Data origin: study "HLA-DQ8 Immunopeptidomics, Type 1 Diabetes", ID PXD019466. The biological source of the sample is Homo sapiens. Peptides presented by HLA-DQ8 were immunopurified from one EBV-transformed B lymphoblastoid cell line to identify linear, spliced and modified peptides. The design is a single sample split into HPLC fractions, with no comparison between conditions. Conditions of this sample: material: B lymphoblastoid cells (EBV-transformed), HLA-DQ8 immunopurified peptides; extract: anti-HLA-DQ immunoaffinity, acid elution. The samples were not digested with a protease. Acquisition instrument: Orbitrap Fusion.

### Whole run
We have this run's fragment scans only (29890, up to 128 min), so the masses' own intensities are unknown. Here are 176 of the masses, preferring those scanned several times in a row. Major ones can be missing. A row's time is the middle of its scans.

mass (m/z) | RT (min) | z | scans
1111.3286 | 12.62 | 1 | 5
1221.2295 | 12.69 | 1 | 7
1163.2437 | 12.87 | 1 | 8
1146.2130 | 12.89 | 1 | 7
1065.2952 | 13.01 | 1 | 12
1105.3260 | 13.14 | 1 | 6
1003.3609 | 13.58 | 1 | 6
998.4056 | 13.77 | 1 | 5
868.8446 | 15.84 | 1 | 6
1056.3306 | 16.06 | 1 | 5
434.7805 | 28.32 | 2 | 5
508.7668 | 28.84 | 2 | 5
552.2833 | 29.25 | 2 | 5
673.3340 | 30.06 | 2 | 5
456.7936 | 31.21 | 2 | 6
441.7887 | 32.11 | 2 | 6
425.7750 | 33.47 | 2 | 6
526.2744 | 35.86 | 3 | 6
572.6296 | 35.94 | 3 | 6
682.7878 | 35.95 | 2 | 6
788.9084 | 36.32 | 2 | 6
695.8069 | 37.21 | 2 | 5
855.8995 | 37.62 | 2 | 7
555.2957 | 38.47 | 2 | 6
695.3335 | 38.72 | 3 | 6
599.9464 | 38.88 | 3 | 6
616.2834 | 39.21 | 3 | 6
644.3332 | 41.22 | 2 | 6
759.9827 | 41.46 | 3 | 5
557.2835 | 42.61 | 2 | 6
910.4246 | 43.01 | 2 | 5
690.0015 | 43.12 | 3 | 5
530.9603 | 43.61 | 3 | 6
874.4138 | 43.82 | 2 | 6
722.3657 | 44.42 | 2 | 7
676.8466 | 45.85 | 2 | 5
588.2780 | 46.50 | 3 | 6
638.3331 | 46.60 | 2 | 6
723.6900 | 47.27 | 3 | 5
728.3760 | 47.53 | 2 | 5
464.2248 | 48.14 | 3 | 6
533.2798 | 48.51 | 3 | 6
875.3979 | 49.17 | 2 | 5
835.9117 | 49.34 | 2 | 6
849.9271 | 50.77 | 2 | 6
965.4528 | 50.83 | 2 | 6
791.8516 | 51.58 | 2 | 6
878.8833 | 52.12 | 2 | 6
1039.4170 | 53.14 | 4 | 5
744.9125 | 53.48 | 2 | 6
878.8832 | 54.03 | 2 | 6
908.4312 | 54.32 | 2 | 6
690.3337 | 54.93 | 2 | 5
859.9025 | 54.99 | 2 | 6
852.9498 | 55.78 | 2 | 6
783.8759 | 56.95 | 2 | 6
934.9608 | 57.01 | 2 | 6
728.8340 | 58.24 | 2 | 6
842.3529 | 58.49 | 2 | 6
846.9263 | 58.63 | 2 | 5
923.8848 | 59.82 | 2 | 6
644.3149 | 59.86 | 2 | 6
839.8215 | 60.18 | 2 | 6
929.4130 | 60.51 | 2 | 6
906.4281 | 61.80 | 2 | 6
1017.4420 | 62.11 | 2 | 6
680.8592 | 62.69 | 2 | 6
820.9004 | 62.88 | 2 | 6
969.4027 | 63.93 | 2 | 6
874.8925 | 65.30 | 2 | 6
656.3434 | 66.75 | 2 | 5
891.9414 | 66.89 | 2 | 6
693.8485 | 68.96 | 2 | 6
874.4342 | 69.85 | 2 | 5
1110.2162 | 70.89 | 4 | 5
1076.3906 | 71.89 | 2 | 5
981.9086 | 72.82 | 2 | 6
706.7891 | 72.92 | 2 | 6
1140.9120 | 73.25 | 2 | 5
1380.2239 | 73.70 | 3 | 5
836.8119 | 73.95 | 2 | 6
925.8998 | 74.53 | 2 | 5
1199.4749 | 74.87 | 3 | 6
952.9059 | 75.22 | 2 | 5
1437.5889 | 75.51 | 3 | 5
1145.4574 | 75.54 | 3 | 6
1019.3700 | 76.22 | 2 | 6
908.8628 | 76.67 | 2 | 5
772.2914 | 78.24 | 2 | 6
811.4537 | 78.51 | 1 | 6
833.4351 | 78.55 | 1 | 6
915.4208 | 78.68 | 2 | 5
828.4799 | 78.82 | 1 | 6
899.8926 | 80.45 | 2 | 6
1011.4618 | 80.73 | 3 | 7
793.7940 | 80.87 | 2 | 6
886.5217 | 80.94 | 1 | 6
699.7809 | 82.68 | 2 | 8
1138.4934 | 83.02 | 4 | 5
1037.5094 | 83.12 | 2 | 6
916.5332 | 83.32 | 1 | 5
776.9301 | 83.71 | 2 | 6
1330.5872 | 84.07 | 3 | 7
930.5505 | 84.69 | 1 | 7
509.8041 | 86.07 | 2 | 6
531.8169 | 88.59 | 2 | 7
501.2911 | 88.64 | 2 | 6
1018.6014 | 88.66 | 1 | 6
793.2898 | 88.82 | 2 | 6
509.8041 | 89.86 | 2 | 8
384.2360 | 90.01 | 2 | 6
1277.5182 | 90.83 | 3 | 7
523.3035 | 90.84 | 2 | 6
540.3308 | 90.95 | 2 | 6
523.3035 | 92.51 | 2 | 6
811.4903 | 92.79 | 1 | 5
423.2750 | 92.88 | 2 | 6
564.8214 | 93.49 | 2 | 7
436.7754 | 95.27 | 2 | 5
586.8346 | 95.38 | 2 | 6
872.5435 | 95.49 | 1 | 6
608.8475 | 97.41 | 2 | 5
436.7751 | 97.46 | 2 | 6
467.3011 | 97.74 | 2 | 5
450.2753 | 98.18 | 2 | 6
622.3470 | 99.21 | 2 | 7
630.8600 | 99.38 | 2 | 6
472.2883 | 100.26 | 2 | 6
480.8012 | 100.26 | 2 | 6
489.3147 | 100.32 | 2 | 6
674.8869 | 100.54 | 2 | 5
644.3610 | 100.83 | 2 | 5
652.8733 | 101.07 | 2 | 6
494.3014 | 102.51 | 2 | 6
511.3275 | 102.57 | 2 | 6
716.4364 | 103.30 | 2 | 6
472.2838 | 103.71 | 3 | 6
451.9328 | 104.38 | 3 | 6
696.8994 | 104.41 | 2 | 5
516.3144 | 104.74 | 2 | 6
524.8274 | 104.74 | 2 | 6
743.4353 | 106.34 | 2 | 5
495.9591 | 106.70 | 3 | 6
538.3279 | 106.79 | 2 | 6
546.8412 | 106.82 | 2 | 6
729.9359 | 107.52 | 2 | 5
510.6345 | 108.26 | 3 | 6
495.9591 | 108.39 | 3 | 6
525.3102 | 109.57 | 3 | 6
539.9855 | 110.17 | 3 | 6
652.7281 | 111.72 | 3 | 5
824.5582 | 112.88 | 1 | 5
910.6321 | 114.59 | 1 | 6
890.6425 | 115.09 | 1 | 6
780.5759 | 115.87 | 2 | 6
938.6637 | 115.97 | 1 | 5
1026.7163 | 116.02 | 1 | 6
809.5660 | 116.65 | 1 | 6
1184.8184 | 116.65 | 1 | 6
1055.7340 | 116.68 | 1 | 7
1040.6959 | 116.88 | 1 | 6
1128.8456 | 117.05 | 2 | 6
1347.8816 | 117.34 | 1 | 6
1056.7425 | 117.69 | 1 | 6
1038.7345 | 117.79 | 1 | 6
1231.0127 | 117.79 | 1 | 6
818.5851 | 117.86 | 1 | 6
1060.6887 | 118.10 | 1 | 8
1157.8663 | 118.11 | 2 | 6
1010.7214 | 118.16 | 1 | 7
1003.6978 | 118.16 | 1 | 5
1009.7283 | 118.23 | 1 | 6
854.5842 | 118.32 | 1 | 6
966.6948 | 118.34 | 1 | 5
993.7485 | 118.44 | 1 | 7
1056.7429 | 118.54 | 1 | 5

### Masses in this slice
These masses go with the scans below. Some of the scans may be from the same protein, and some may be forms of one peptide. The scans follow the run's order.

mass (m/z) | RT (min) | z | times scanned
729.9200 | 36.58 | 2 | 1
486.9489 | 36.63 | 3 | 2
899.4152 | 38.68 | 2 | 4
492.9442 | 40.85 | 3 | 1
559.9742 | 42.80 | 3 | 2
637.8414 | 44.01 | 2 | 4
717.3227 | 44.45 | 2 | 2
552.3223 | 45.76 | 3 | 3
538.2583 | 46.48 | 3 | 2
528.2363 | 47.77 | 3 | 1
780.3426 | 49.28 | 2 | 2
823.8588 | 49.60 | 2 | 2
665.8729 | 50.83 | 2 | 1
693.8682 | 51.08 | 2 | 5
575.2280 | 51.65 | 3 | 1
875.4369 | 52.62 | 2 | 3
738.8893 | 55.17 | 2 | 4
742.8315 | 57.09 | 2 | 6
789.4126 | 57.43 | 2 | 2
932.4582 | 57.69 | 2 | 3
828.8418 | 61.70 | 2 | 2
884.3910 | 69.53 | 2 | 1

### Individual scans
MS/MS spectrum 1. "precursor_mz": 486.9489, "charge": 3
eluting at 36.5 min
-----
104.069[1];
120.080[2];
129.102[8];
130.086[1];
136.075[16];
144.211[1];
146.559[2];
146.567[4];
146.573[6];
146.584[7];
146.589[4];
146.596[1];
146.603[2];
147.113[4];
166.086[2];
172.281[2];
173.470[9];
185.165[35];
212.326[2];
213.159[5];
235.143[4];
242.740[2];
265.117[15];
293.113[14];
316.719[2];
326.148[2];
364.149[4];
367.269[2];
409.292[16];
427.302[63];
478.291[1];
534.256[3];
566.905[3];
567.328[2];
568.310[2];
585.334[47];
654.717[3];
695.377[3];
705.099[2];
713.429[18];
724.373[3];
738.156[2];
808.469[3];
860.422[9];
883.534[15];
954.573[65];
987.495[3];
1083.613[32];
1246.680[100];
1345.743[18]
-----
What it could be:
1. LVYEAGLKPNNLK, probability 99%
Annotation:
ion	m/z
y1 +K	147.113
y5	585.334
y6 +K	713.429
y8 +GL	883.534
y9 +A	954.573
y10 +E	1083.613
y11 +Y	1246.680
y12 +V	1345.743
b2 +LV	213.159
y1-H2O	129.102
y1-NH3	130.086
y5-NH3	568.310
a2	185.165
internal YE-CO	265.117
internal YE	293.113
internal PNN	326.148
internal YEA	364.149
Imm-Y	136.075

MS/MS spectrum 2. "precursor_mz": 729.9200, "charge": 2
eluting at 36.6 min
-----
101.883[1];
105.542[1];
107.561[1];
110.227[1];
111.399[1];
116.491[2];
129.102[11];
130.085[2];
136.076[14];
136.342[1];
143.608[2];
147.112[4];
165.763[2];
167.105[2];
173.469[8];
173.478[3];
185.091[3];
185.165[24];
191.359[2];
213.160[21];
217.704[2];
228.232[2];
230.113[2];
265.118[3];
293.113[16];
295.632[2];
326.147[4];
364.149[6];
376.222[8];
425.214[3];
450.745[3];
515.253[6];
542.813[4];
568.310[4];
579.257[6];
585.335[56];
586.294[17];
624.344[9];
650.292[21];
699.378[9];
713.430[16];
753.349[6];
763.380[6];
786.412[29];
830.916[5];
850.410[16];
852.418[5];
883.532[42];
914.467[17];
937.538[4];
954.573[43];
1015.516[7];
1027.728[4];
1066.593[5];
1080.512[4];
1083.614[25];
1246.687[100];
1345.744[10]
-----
The same neutral mass as scan 1, at another charge and at about the same time. The peaks in common include scan 1's y1, y5, y6, y8, y9, y10, y11 and y12.
What it could be:
1. LVYEAGLKPNNLK, probability 99%
Annotation:
ion	m/z
y1 +K	147.112
y5	585.335
y6 +K	713.430
y8 +GL	883.532
y9 +A	954.573
y10 +E	1083.614
y11 +Y	1246.687
y12 +V	1345.744
b2 +LV	213.160
b3 +Y	376.222
y1-H2O	129.102
y1-NH3	130.085
y5-NH3	568.310
y9-NH3	937.538
y10-NH3	1066.593
a2	185.165
internal YE-CO	265.118
internal YE	293.113
internal PNN	326.147
internal YEA	364.149
Imm-Y	136.076

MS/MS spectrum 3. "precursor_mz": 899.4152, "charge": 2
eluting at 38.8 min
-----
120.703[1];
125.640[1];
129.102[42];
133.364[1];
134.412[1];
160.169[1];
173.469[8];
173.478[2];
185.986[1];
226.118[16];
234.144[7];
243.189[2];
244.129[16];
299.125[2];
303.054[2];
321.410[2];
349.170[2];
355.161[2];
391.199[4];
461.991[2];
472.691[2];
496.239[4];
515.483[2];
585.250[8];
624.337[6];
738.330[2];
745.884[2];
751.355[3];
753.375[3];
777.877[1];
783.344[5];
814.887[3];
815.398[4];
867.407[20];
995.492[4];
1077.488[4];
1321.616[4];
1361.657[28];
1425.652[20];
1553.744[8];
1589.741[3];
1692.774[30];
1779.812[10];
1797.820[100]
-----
What it could be:
1. (+42.01)-SDKPDM(+15.99)AEIEKFDKS, probability 99%
Annotation:
ion	m/z
y2 +KS	234.144
y3 +D	349.170
y4 +F	496.239
y5 +K	624.337
y6 +E	753.375
y8 +EI	995.492
y12	1425.652
y13 +K	1553.744
b5	585.250
b14	1692.774
y12-CH4SO	1361.657
b3-H2O	355.161
precursor-CH4SO(2+)	867.407
precursor	1797.820
internal KFD	391.199

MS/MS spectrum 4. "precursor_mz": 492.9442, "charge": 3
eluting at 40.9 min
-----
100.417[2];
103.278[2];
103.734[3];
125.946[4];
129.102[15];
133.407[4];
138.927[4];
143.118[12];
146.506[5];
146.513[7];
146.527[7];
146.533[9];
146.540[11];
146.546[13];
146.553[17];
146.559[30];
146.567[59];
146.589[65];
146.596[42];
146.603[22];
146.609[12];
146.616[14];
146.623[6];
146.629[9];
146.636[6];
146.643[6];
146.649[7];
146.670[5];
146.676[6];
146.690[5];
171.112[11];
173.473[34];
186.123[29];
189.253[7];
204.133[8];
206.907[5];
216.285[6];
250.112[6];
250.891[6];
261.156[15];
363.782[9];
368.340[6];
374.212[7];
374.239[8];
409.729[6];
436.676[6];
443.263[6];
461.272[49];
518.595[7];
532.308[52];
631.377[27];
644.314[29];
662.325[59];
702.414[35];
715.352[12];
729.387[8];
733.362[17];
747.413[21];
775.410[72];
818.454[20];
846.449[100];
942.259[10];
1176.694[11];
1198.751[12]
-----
What it could be:
1. GPRSYTIAVASLGKG, probability 99%
Annotation:
ion	m/z
y2 +KG	204.133
y3 +G	261.156
y4 +L	374.239
y5 +S	461.272
y6 +A	532.308
y7 +V	631.377
y8 +A	702.414
b6	662.325
b7 +I	775.410
b8 +A	846.449
y2-H2O	186.123
y5-H2O	443.263
b6-H2O	644.314
a7	747.413
a8	818.454
internal AV-CO	143.118
internal AV	171.112

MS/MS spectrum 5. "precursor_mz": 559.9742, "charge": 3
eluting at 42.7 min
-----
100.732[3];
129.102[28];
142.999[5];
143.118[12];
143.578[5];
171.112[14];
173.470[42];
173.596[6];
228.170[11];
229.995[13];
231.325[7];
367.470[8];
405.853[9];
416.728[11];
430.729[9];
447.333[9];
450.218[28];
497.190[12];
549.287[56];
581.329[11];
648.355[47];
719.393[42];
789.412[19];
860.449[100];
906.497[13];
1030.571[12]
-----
What it could be:
1. TPEKGYLAVAVVKTSD, probability 90%
Annotation:
ion	m/z
y4	450.218
y5 +V	549.287
y6 +V	648.355
y7 +A	719.393
b7	789.412
b8 +A	860.449
b8(2+)	430.729
a2	171.112
internal VK	228.170

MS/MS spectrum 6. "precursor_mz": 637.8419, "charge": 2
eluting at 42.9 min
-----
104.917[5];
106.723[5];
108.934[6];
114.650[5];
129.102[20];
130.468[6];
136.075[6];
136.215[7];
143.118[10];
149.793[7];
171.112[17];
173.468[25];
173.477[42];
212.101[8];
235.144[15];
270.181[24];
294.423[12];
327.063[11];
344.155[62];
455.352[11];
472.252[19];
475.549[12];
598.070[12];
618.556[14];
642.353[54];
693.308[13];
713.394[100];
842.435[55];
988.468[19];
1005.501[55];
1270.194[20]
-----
What it could be:
1. GLVYEAGLKPNN, probability 99%
Annotation:
ion	m/z
y3 +PNN	344.155
y4 +K	472.252
y6 +GL	642.353
y7 +A	713.394
y8 +E	842.435
y9 +Y	1005.501
b2 +GL	171.112
b3 +V	270.181
y9-NH3	988.468
a2	143.118
internal PN	212.101
Imm-Y	136.075

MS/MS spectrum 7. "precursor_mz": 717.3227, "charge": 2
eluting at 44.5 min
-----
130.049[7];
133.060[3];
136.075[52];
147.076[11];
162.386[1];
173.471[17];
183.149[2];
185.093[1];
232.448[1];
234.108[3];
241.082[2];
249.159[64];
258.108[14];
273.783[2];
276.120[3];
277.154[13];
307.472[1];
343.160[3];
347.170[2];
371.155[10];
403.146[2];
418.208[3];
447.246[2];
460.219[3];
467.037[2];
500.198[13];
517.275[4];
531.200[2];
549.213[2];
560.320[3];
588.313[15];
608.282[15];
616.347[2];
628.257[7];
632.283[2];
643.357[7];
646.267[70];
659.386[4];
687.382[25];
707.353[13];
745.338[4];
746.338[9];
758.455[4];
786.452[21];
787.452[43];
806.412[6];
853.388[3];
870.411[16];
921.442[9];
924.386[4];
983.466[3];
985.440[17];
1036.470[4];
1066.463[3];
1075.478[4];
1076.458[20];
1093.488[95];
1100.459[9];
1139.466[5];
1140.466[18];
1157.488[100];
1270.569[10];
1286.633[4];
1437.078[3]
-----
What it could be:
1. YLGDDYVRAM(+15.99)TN, probability 99%
Annotation:
ion	m/z
y1 +N	133.060
y2 +T	234.108
y5 +RAM(+15.99)	608.282
y6 +V	707.353
y7 +Y	870.411
y8 +D	985.440
y9 +D	1100.459
y10 +G	1157.488
y11 +L	1270.569
b2 +YL	277.154
y7-CH4SO	806.412
y7-NH3	853.388
y8-CH4SO	921.442
y10-CH4SO	1093.488
y10-H2O	1139.466
y10-NH3	1140.466
b9-NH3	1036.470
a2	249.159
Imm-Y	136.075

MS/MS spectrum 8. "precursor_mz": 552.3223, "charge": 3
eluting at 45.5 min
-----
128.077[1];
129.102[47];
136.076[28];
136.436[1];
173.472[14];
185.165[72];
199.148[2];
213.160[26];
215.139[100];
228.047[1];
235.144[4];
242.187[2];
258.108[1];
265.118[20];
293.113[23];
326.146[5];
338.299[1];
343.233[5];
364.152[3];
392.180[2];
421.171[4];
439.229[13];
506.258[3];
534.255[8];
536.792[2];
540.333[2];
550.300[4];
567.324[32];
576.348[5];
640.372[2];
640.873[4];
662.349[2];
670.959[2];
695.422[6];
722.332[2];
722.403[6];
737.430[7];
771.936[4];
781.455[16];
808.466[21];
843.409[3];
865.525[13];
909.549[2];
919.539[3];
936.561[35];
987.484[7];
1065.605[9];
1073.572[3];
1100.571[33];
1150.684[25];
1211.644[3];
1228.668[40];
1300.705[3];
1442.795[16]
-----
Relative to scan 2, the neutral mass is about 196.12 Da heavier. Recurring here: scan 2's b2. Moved by the same mass: that scan's y1 to 343.233 (y3 here), y5 to 781.455 (y7 here), y6 to 909.549 (y8 here), y9 to 1150.684 (y11 here), y11 to 1442.795 (y13 here).
What it could be:
1. LVYEAGLKPNNLKPV, probability 99%
Annotation:
ion	m/z
y2 +PV	215.139
y3 +K	343.233
y7	781.455
y8 +K	909.549
y10(2+) +GL	540.333
y11 +A	1150.684
y12(2+) +E	640.372
y13 +Y	1442.795
b2 +LV	213.160
a2	185.165
internal LK	242.187
internal EAG	258.108
internal YE-CO	265.118
internal YE	293.113
internal PNN	326.146
internal YEA	364.152
internal VYE	392.180
internal YEAG	421.171
internal PNNL	439.229
internal PNNLK	567.324
Imm-Y	136.076

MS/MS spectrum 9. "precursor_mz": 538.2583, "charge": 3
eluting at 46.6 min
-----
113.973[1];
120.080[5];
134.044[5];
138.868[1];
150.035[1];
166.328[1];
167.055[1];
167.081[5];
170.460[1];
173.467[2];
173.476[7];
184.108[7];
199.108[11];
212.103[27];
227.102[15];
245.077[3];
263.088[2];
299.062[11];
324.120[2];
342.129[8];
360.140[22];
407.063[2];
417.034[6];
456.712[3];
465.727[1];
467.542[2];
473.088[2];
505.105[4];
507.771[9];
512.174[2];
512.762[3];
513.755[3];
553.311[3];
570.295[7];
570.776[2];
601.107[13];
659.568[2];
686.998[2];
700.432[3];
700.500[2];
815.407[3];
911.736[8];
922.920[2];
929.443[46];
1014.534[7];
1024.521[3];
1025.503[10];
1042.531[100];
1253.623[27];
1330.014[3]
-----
What it could be:
1. KHSTVFDNLPNPED, probability 98%
Annotation:
ion	m/z
y1 +D	134.044
y2 +E	263.088
y3 +P	360.140
b5	553.311
b7 +FD	815.407
b8 +N	929.443
b9 +L	1042.531
b10(2+) +P	570.295
b11 +N	1253.623
y2-H2O	245.077
y3-H2O	342.129
b8-NH3(2+)	456.712
b9-H2O	1024.521
b9-NH3	1025.503
b9-H2O(2+)	512.762
a9	1014.534
internal PN-CO	184.108
internal PE-CO	199.108
internal PN	212.103
internal PE	227.102
Imm-F	120.080

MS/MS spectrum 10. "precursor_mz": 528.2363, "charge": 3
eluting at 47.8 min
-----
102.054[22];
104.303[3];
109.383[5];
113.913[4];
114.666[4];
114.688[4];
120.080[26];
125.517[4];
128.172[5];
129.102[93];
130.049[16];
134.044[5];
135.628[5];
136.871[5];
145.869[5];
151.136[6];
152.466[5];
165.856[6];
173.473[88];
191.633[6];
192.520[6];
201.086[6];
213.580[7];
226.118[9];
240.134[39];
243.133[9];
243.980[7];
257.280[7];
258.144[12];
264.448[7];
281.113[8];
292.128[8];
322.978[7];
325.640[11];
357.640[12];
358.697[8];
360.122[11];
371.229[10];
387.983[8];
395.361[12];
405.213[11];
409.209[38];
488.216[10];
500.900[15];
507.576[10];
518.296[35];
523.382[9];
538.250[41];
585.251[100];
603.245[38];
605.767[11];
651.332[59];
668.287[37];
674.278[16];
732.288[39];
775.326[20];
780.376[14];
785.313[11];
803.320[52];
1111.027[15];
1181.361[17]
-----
Against scan 3, this peptide measures about 215.13 Da lighter. Recurring here: scan 3's b5. Shifted by that mass: scan 3's y3 to 134.044 (y1 here), y4 to 281.113 (y2 here), y5 to 409.209 (y3 here), y6 to 538.250 (y4 here), y8 to 780.376 (y6 here).
What it could be:
1. (+42.01)-SDKPDM(+15.99)AEIEKFD, probability 99%
Annotation:
ion	m/z
y1 +D	134.044
y2 +F	281.113
y3 +K	409.209
y4 +E	538.250
y5 +I	651.332
y6 +E	780.376
y10(2+)	605.767
b1 +(+42.01)-S	130.049
b5	585.251
b6 +M(+15.99)	732.288
b7 +A	803.320
b6-CH4SO	668.287
b6-H2O(2+)	357.640
b7-H2O	785.313
a1	102.054
a7	775.326
internal AE	201.086
internal EK-H2O	240.134
internal EI	243.133
internal EK	258.144
internal PDM(+15.99)	360.122
internal IEK	371.229
internal EKF	405.213
internal KPDM(+15.99)	488.216
internal IEKF	518.296
Imm-F	120.080

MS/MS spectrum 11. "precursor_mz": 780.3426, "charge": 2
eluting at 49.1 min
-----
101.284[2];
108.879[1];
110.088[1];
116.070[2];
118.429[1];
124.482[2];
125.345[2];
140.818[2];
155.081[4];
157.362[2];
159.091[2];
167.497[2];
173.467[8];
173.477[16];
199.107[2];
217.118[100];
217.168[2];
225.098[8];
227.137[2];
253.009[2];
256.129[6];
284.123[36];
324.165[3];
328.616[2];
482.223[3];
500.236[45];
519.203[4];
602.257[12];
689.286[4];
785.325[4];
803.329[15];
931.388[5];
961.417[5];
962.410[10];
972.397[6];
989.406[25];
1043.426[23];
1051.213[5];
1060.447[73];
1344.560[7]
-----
What it could be:
1. SHVDYSNWAPGEPT, probability 99%
Annotation:
ion	m/z
y2 +PT	217.118
y5 +PGE	500.236
b2 +SH	225.098
b3 +V	324.165
b5 +DY	602.257
b6 +S	689.286
b7 +N	803.329
b8 +W	989.406
b9 +A	1060.447
y2-H2O	199.107
y5-H2O	482.223
b7-H2O	785.325
b9-NH3	1043.426
a8	961.417
internal PG	155.081
internal PGE	284.123
Imm-W	159.091

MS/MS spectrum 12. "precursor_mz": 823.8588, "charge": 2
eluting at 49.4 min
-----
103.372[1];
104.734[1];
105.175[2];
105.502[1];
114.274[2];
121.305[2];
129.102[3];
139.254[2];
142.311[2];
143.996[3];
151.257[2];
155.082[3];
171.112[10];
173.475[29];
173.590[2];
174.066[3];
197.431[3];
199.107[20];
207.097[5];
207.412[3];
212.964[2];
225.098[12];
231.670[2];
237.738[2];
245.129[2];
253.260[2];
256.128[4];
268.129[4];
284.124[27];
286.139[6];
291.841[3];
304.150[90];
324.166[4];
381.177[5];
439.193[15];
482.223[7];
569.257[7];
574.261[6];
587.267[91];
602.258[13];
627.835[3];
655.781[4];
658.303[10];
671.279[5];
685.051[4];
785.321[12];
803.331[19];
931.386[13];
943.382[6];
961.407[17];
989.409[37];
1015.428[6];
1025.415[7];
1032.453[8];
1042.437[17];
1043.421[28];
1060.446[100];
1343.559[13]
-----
Compared with scan 11, the neutral mass is about 87.03 Da heavier. The peaks in common include scan 11's b2, b3, b5, b7, b8 and b9. Shifted by that mass: scan 11's y2 to 304.150 (y3 here), y5 to 587.267 (y6 here).
What it could be:
1. SHVDYSNWAPGEPTS, probability 99%
Annotation:
ion	m/z
y2 +TS	207.097
y3 +P	304.150
y6 +PGE	587.267
y7 +A	658.303
b2 +SH	225.098
b3 +V	324.166
b4 +D	439.193
b5 +Y	602.258
b7 +SN	803.331
b8 +W	989.409
b9 +A	1060.446
b12 +PGE	1343.559
y3-H2O	286.139
y6-H2O	569.257
b6-H2O	671.279
b7-H2O	785.321
b9-H2O	1042.437
b9-NH3	1043.421
a5	574.261
a9	1032.453
internal PG	155.082
internal PT-CO	171.112
internal PT	199.107
internal PGE	284.124
internal PGEP	381.177
internal PGEPT	482.223

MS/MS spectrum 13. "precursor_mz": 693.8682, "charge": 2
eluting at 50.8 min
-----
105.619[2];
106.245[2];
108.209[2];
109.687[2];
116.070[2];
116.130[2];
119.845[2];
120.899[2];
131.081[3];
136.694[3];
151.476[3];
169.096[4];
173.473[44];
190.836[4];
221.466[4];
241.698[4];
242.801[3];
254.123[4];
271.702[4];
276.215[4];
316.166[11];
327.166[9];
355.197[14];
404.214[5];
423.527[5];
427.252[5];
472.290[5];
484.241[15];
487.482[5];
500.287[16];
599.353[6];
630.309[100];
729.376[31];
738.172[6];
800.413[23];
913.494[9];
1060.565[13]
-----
What it could be:
1. ASPAFLAVPEKEQ, probability 98%
Annotation:
ion	m/z
y3 +KEQ	404.214
y5 +PE	630.309
y6 +V	729.376
y7 +A	800.413
y8 +L	913.494
y9 +F	1060.565
b4	327.166
a2	131.081
internal PA	169.096
internal PAF	316.166
internal PEK	355.197
internal PEKE	484.241
internal PAFLA	500.287
internal PAFLAV	599.353

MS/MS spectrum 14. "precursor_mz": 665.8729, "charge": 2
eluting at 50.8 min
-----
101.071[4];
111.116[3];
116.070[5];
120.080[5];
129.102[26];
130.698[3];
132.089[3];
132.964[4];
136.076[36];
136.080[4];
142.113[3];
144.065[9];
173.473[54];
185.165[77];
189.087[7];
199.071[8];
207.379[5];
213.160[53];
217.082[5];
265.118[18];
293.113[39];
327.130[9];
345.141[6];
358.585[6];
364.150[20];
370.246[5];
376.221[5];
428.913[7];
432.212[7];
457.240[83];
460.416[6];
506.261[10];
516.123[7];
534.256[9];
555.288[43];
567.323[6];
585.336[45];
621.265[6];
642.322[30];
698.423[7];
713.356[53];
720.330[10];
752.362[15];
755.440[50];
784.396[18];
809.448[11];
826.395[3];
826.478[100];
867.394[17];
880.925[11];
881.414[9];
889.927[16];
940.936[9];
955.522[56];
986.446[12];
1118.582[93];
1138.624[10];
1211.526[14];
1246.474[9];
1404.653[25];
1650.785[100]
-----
Relative to scan 1, this peptide measures about 128.09 Da lighter. Recurring here: that scan's b2. Shifted by that mass: that scan's y5 to 457.240 (y4 here), y6 to 585.336 (y5 here), y8 to 755.440 (y7 here), y9 to 826.478 (y8 here), y10 to 955.522 (y9 here).
What it could be:
1. LVYEAGLKPNNL, probability 99%
Annotation:
ion	m/z
y4	457.240
y5 +K	585.336
y6 +L	698.423
y7 +G	755.440
y8 +A	826.478
y9 +E	955.522
y10 +Y	1118.582
b2 +LV	213.160
b3 +Y	376.221
y8-NH3	809.448
a2	185.165
internal YE-CO	265.118
internal YE	293.113
internal YEA	364.150
internal AGLK	370.246
Imm-Y	136.076

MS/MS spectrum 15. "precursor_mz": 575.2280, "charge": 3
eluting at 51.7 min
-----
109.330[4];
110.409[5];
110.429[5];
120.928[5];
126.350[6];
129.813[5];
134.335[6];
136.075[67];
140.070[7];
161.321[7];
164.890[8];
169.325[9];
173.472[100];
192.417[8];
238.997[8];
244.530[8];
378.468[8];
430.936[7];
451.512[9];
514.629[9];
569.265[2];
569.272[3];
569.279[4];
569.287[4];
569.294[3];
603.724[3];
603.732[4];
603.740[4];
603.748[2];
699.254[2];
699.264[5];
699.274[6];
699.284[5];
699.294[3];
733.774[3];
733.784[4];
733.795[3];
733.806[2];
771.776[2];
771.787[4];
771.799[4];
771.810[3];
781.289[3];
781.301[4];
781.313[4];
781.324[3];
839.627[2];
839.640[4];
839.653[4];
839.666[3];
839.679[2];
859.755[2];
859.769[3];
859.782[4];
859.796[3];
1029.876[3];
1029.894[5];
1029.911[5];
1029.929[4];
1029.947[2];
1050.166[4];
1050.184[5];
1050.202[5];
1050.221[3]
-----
What it could be: unidentified

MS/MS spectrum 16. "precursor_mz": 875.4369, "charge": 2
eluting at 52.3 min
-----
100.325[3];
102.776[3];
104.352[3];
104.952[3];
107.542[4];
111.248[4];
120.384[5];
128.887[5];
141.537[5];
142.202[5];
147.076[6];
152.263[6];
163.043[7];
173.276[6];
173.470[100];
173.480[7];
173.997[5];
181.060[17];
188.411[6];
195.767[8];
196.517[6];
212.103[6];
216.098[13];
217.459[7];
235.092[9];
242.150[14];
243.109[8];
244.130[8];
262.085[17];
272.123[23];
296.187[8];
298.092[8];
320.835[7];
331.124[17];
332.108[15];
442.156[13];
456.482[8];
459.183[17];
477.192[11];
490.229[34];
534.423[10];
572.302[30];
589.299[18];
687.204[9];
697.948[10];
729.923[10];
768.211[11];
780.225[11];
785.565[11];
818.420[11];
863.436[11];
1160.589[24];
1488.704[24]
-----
What it could be:
1. GDVAFVKDQTVIQNTD, probability 90%
Annotation:
ion	m/z
y2 +TD	235.092
y4 +QN	477.192
b3 +GDV	272.123
b5 +AF	490.229
b6 +V	589.299
b11	1160.589
y3-H2O	331.124
y3-NH3	332.108
y4-H2O	459.183
a3	244.130

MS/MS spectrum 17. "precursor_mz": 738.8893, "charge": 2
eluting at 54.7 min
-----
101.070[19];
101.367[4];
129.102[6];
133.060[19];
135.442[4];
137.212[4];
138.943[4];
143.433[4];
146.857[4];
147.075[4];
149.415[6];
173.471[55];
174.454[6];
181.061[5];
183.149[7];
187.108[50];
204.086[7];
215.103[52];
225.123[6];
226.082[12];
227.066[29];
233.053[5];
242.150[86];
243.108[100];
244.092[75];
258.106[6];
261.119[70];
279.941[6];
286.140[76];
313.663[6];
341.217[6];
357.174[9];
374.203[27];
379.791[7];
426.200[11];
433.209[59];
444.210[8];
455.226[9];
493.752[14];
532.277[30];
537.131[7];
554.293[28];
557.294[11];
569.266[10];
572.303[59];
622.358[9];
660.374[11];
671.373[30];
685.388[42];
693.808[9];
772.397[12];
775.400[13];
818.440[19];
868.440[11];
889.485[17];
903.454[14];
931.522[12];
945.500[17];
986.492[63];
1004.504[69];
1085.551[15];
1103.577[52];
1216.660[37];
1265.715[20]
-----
What it could be:
1. DVAFVKDQTVIQN, probability 99%
Annotation:
ion	m/z
y1 +N	133.060
y2 +Q	261.119
y3 +I	374.203
y8	945.500
b2 +DV	215.103
b3 +A	286.140
b4 +F	433.209
b5 +V	532.277
b6 +K	660.374
b7 +D	775.400
b8 +Q	903.454
b9 +T	1004.504
b10 +V	1103.577
b11 +I	1216.660
y2-H2O	243.108
y2-NH3	244.092
y3-NH3	357.174
y5-NH3	557.294
b9-H2O	986.492
b9-H2O(2+)	493.752
a2	187.108
internal IQ	242.150
internal VIQ	341.217
internal DQTV	444.210
Imm-Q	101.070

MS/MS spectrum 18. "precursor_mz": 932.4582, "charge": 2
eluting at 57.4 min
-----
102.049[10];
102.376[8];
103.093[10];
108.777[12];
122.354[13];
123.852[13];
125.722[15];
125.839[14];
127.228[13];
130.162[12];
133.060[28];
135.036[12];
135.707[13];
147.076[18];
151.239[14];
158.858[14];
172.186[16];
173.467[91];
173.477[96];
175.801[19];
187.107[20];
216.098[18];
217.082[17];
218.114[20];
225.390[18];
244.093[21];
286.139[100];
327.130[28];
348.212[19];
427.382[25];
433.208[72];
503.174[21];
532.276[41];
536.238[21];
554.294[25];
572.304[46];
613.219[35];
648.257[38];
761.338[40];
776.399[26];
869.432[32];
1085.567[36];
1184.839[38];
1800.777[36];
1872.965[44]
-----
Compared with scan 17, the neutral mass is about 387.14 Da heavier. The peaks in common include that scan's b3, b4, b5 and y1. Shifted by that mass: that scan's y2 to 648.257 (y6 here), y3 to 761.338 (y7 here).
What it could be:
1. DVAFVKDQTVIQNTDGN, probability 90%
Annotation:
ion	m/z
y1 +N	133.060
y6	648.257
y7 +I	761.338
b3 +DVA	286.139
b4 +F	433.208
b5 +V	532.276
y5-NH3	503.174
b10-H2O	1085.567
a2	187.107

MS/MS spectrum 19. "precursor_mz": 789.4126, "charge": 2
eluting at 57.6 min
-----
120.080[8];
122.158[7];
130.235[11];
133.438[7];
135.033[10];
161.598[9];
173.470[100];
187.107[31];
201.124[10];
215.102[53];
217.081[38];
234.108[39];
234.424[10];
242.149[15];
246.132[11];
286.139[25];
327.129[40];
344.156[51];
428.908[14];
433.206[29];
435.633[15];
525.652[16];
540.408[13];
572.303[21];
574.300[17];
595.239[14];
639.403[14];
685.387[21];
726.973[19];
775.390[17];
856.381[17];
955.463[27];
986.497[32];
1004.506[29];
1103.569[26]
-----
Compared with scan 17, the neutral mass is about 101.05 Da heavier. The peaks in common include that scan's b2, b3, b4, b7, b9 and b10. Moved by the same mass: that scan's y1 to 234.108 (y2 here).
What it could be:
1. DVAFVKDQTVIQNT, probability 99%
Annotation:
ion	m/z
y2 +NT	234.108
b2 +DV	215.102
b3 +A	286.139
b4 +F	433.206
b7 +VKD	775.390
b9 +QT	1004.506
b10 +V	1103.569
y2-NH3	217.081
y3-H2O	344.156
b9-H2O	986.497
a2	187.107
internal TV	201.124
internal IQ	242.149
Imm-F	120.080

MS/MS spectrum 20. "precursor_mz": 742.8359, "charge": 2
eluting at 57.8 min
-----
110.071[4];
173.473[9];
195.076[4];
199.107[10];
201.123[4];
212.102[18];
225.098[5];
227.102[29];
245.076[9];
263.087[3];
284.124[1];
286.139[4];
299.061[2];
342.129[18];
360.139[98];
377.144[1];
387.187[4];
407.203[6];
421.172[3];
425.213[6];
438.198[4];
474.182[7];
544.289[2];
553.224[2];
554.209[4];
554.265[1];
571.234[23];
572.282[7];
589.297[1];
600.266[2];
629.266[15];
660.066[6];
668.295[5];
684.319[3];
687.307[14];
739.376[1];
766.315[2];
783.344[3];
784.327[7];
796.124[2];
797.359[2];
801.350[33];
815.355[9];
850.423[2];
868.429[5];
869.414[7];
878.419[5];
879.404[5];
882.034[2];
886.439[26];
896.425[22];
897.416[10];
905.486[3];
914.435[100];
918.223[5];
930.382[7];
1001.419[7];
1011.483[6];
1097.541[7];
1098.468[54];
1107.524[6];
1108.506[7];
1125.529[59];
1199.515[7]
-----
Against scan 9, the neutral mass is about 128.10 Da lighter. Shared peaks include scan 9's y2 and y3. Shifted by that mass: scan 9's b5 to 425.213 (b4 here), b7 to 687.307 (b6 here), b8 to 801.350 (b7 here), b9 to 914.435 (b8 here), b11 to 1125.529 (b10 here).
What it could be:
1. HSTVFDNLPNPED, probability 99%
Annotation:
ion	m/z
y2 +ED	263.087
y3 +P	360.139
y4 +N	474.182
y5 +P	571.234
y6 +L	684.319
b2 +HS	225.098
b4 +TV	425.213
b5 +F	572.282
b6 +D	687.307
b7 +N	801.350
b8 +L	914.435
b9 +P	1011.483
b10 +N	1125.529
y2-H2O	245.076
y3-H2O	342.129
y5-H2O	553.224
y5-NH3	554.209
b4-H2O	407.203
b7-H2O	783.344
b7-NH3	784.327
b8-H2O	896.425
b8-NH3	897.416
b10-H2O	1107.524
b10-NH3	1108.506
a5	544.289
a8	886.439
a10	1097.541
internal PE-CO	199.107
internal TV	201.123
internal PN	212.102
internal PE	227.102
internal FDN	377.144
internal PNPE	438.198
Imm-H	110.071

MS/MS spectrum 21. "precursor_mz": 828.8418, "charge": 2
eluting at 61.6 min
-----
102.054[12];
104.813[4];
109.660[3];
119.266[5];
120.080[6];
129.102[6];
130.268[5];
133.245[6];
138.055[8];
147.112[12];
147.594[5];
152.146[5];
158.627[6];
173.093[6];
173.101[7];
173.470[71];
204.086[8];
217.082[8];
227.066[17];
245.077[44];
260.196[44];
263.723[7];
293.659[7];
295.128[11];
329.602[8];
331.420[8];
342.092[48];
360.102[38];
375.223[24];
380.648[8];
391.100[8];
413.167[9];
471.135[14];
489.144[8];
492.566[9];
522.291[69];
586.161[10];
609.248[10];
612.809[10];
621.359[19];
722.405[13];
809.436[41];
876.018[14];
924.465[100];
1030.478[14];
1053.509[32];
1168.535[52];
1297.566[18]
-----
What it could be:
1. EDDEDEDSTVFDIK, probability 99%
Annotation:
ion	m/z
y1 +K	147.112
y2 +I	260.196
y3 +D	375.223
y4 +F	522.291
y5 +V	621.359
y6 +T	722.405
y7 +S	809.436
y8 +D	924.465
y9 +E	1053.509
y10 +D	1168.535
y11 +E	1297.566
b2 +ED	245.077
b3 +D	360.102
b4 +E	489.144
y1-H2O	129.102
b2-H2O	227.066
b3-H2O	342.092
b4-H2O	471.135
b5-H2O	586.161
a1	102.054
a2	217.082
Imm-F	120.080

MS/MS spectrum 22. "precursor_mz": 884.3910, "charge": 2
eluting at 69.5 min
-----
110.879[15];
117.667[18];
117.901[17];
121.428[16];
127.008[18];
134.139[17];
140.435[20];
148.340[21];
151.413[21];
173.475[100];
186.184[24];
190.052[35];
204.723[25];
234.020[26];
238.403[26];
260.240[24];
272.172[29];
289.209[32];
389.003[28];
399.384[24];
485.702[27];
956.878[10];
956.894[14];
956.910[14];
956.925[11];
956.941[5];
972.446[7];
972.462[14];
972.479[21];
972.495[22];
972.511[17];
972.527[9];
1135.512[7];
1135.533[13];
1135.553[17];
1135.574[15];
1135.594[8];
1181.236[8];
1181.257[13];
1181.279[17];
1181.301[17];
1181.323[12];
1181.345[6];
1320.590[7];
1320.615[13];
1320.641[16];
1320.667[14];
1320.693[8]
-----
What it could be:
1. (+42.01)-M(+15.99)EEGQYSEIEELPR, probability 90%
Annotation:
ion	m/z
y2 +PR	272.172
y8	972.495
y9 +Y	1135.553
y11 +GQ	1320.641
b1 +(+42.01)-M(+15.99)	190.052

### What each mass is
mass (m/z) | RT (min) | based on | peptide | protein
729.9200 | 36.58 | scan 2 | LVYEAGLKPNNLK | TF of Bos taurus, a contaminant
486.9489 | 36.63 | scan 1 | LVYEAGLKPNNLK | TF of Bos taurus, a contaminant
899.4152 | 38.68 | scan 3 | (+42.01)-SDKPDM(+15.99)AEIEKFDKS | TMSB4X
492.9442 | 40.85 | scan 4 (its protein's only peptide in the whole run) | GPRSYTIAVASLGKG | GLA (rests on one peptide)
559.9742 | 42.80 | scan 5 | TPEKGYLAVAVVKTSD | TF of Bos taurus, a contaminant
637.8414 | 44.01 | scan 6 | GLVYEAGLKPNN | TF of Bos taurus, a contaminant
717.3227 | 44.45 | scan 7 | YLGDDYVRAM(+15.99)TN | TF of Bos taurus, a contaminant
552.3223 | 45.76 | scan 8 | LVYEAGLKPNNLKPV | TF of Bos taurus, a contaminant
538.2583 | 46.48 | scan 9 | KHSTVFDNLPNPED | TF of Bos taurus, a contaminant
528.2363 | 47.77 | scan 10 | (+42.01)-SDKPDM(+15.99)AEIEKFD | TMSB4X
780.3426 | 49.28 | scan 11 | SHVDYSNWAPGEPT | FCER2
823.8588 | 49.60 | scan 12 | SHVDYSNWAPGEPTS | FCER2
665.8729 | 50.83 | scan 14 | LVYEAGLKPNNL | TF of Bos taurus, a contaminant
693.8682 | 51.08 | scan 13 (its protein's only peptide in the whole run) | ASPAFLAVPEKEQ | A2M of Bos taurus, a contaminant (rests on one peptide)
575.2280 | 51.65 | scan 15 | not assigned | -
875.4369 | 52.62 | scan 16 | GDVAFVKDQTVIQNTD | TF of Bos taurus, a contaminant
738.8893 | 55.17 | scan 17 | DVAFVKDQTVIQN | TF of Bos taurus, a contaminant
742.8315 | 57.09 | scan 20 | HSTVFDNLPNPED | TF of Bos taurus, a contaminant
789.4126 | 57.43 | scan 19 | DVAFVKDQTVIQNT | TF of Bos taurus, a contaminant
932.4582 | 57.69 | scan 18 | DVAFVKDQTVIQNTDGN | TF of Bos taurus, a contaminant
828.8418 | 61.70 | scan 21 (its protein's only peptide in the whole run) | EDDEDEDSTVFDIK | FAM174B (rests on one peptide)
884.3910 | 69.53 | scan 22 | (+42.01)-M(+15.99)EEGQYSEIEELPR | FCER2

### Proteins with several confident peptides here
- Scans 1, 2, 5, 6, 7, 8, 9, 14, 16, 17, 18, 19 and 20: 12 peptides of Serotransferrin (TF, Q29443, Bos taurus), a common contaminant. These scans cover residues 83-98, 229-242, 444-459, 554-571 and 675-686 of its 704 residues.
- Scans 3 and 10: 2 peptides of Thymosin beta-4 (TMSB4X, P62328). These scans cover residues 2-16 of its 44 residues.
- Scans 11, 12 and 22: 3 peptides of Low affinity immunoglobulin epsilon Fc receptor (FCER2, P06734). These scans cover residues 1-14 and 238-252 of its 321 residues.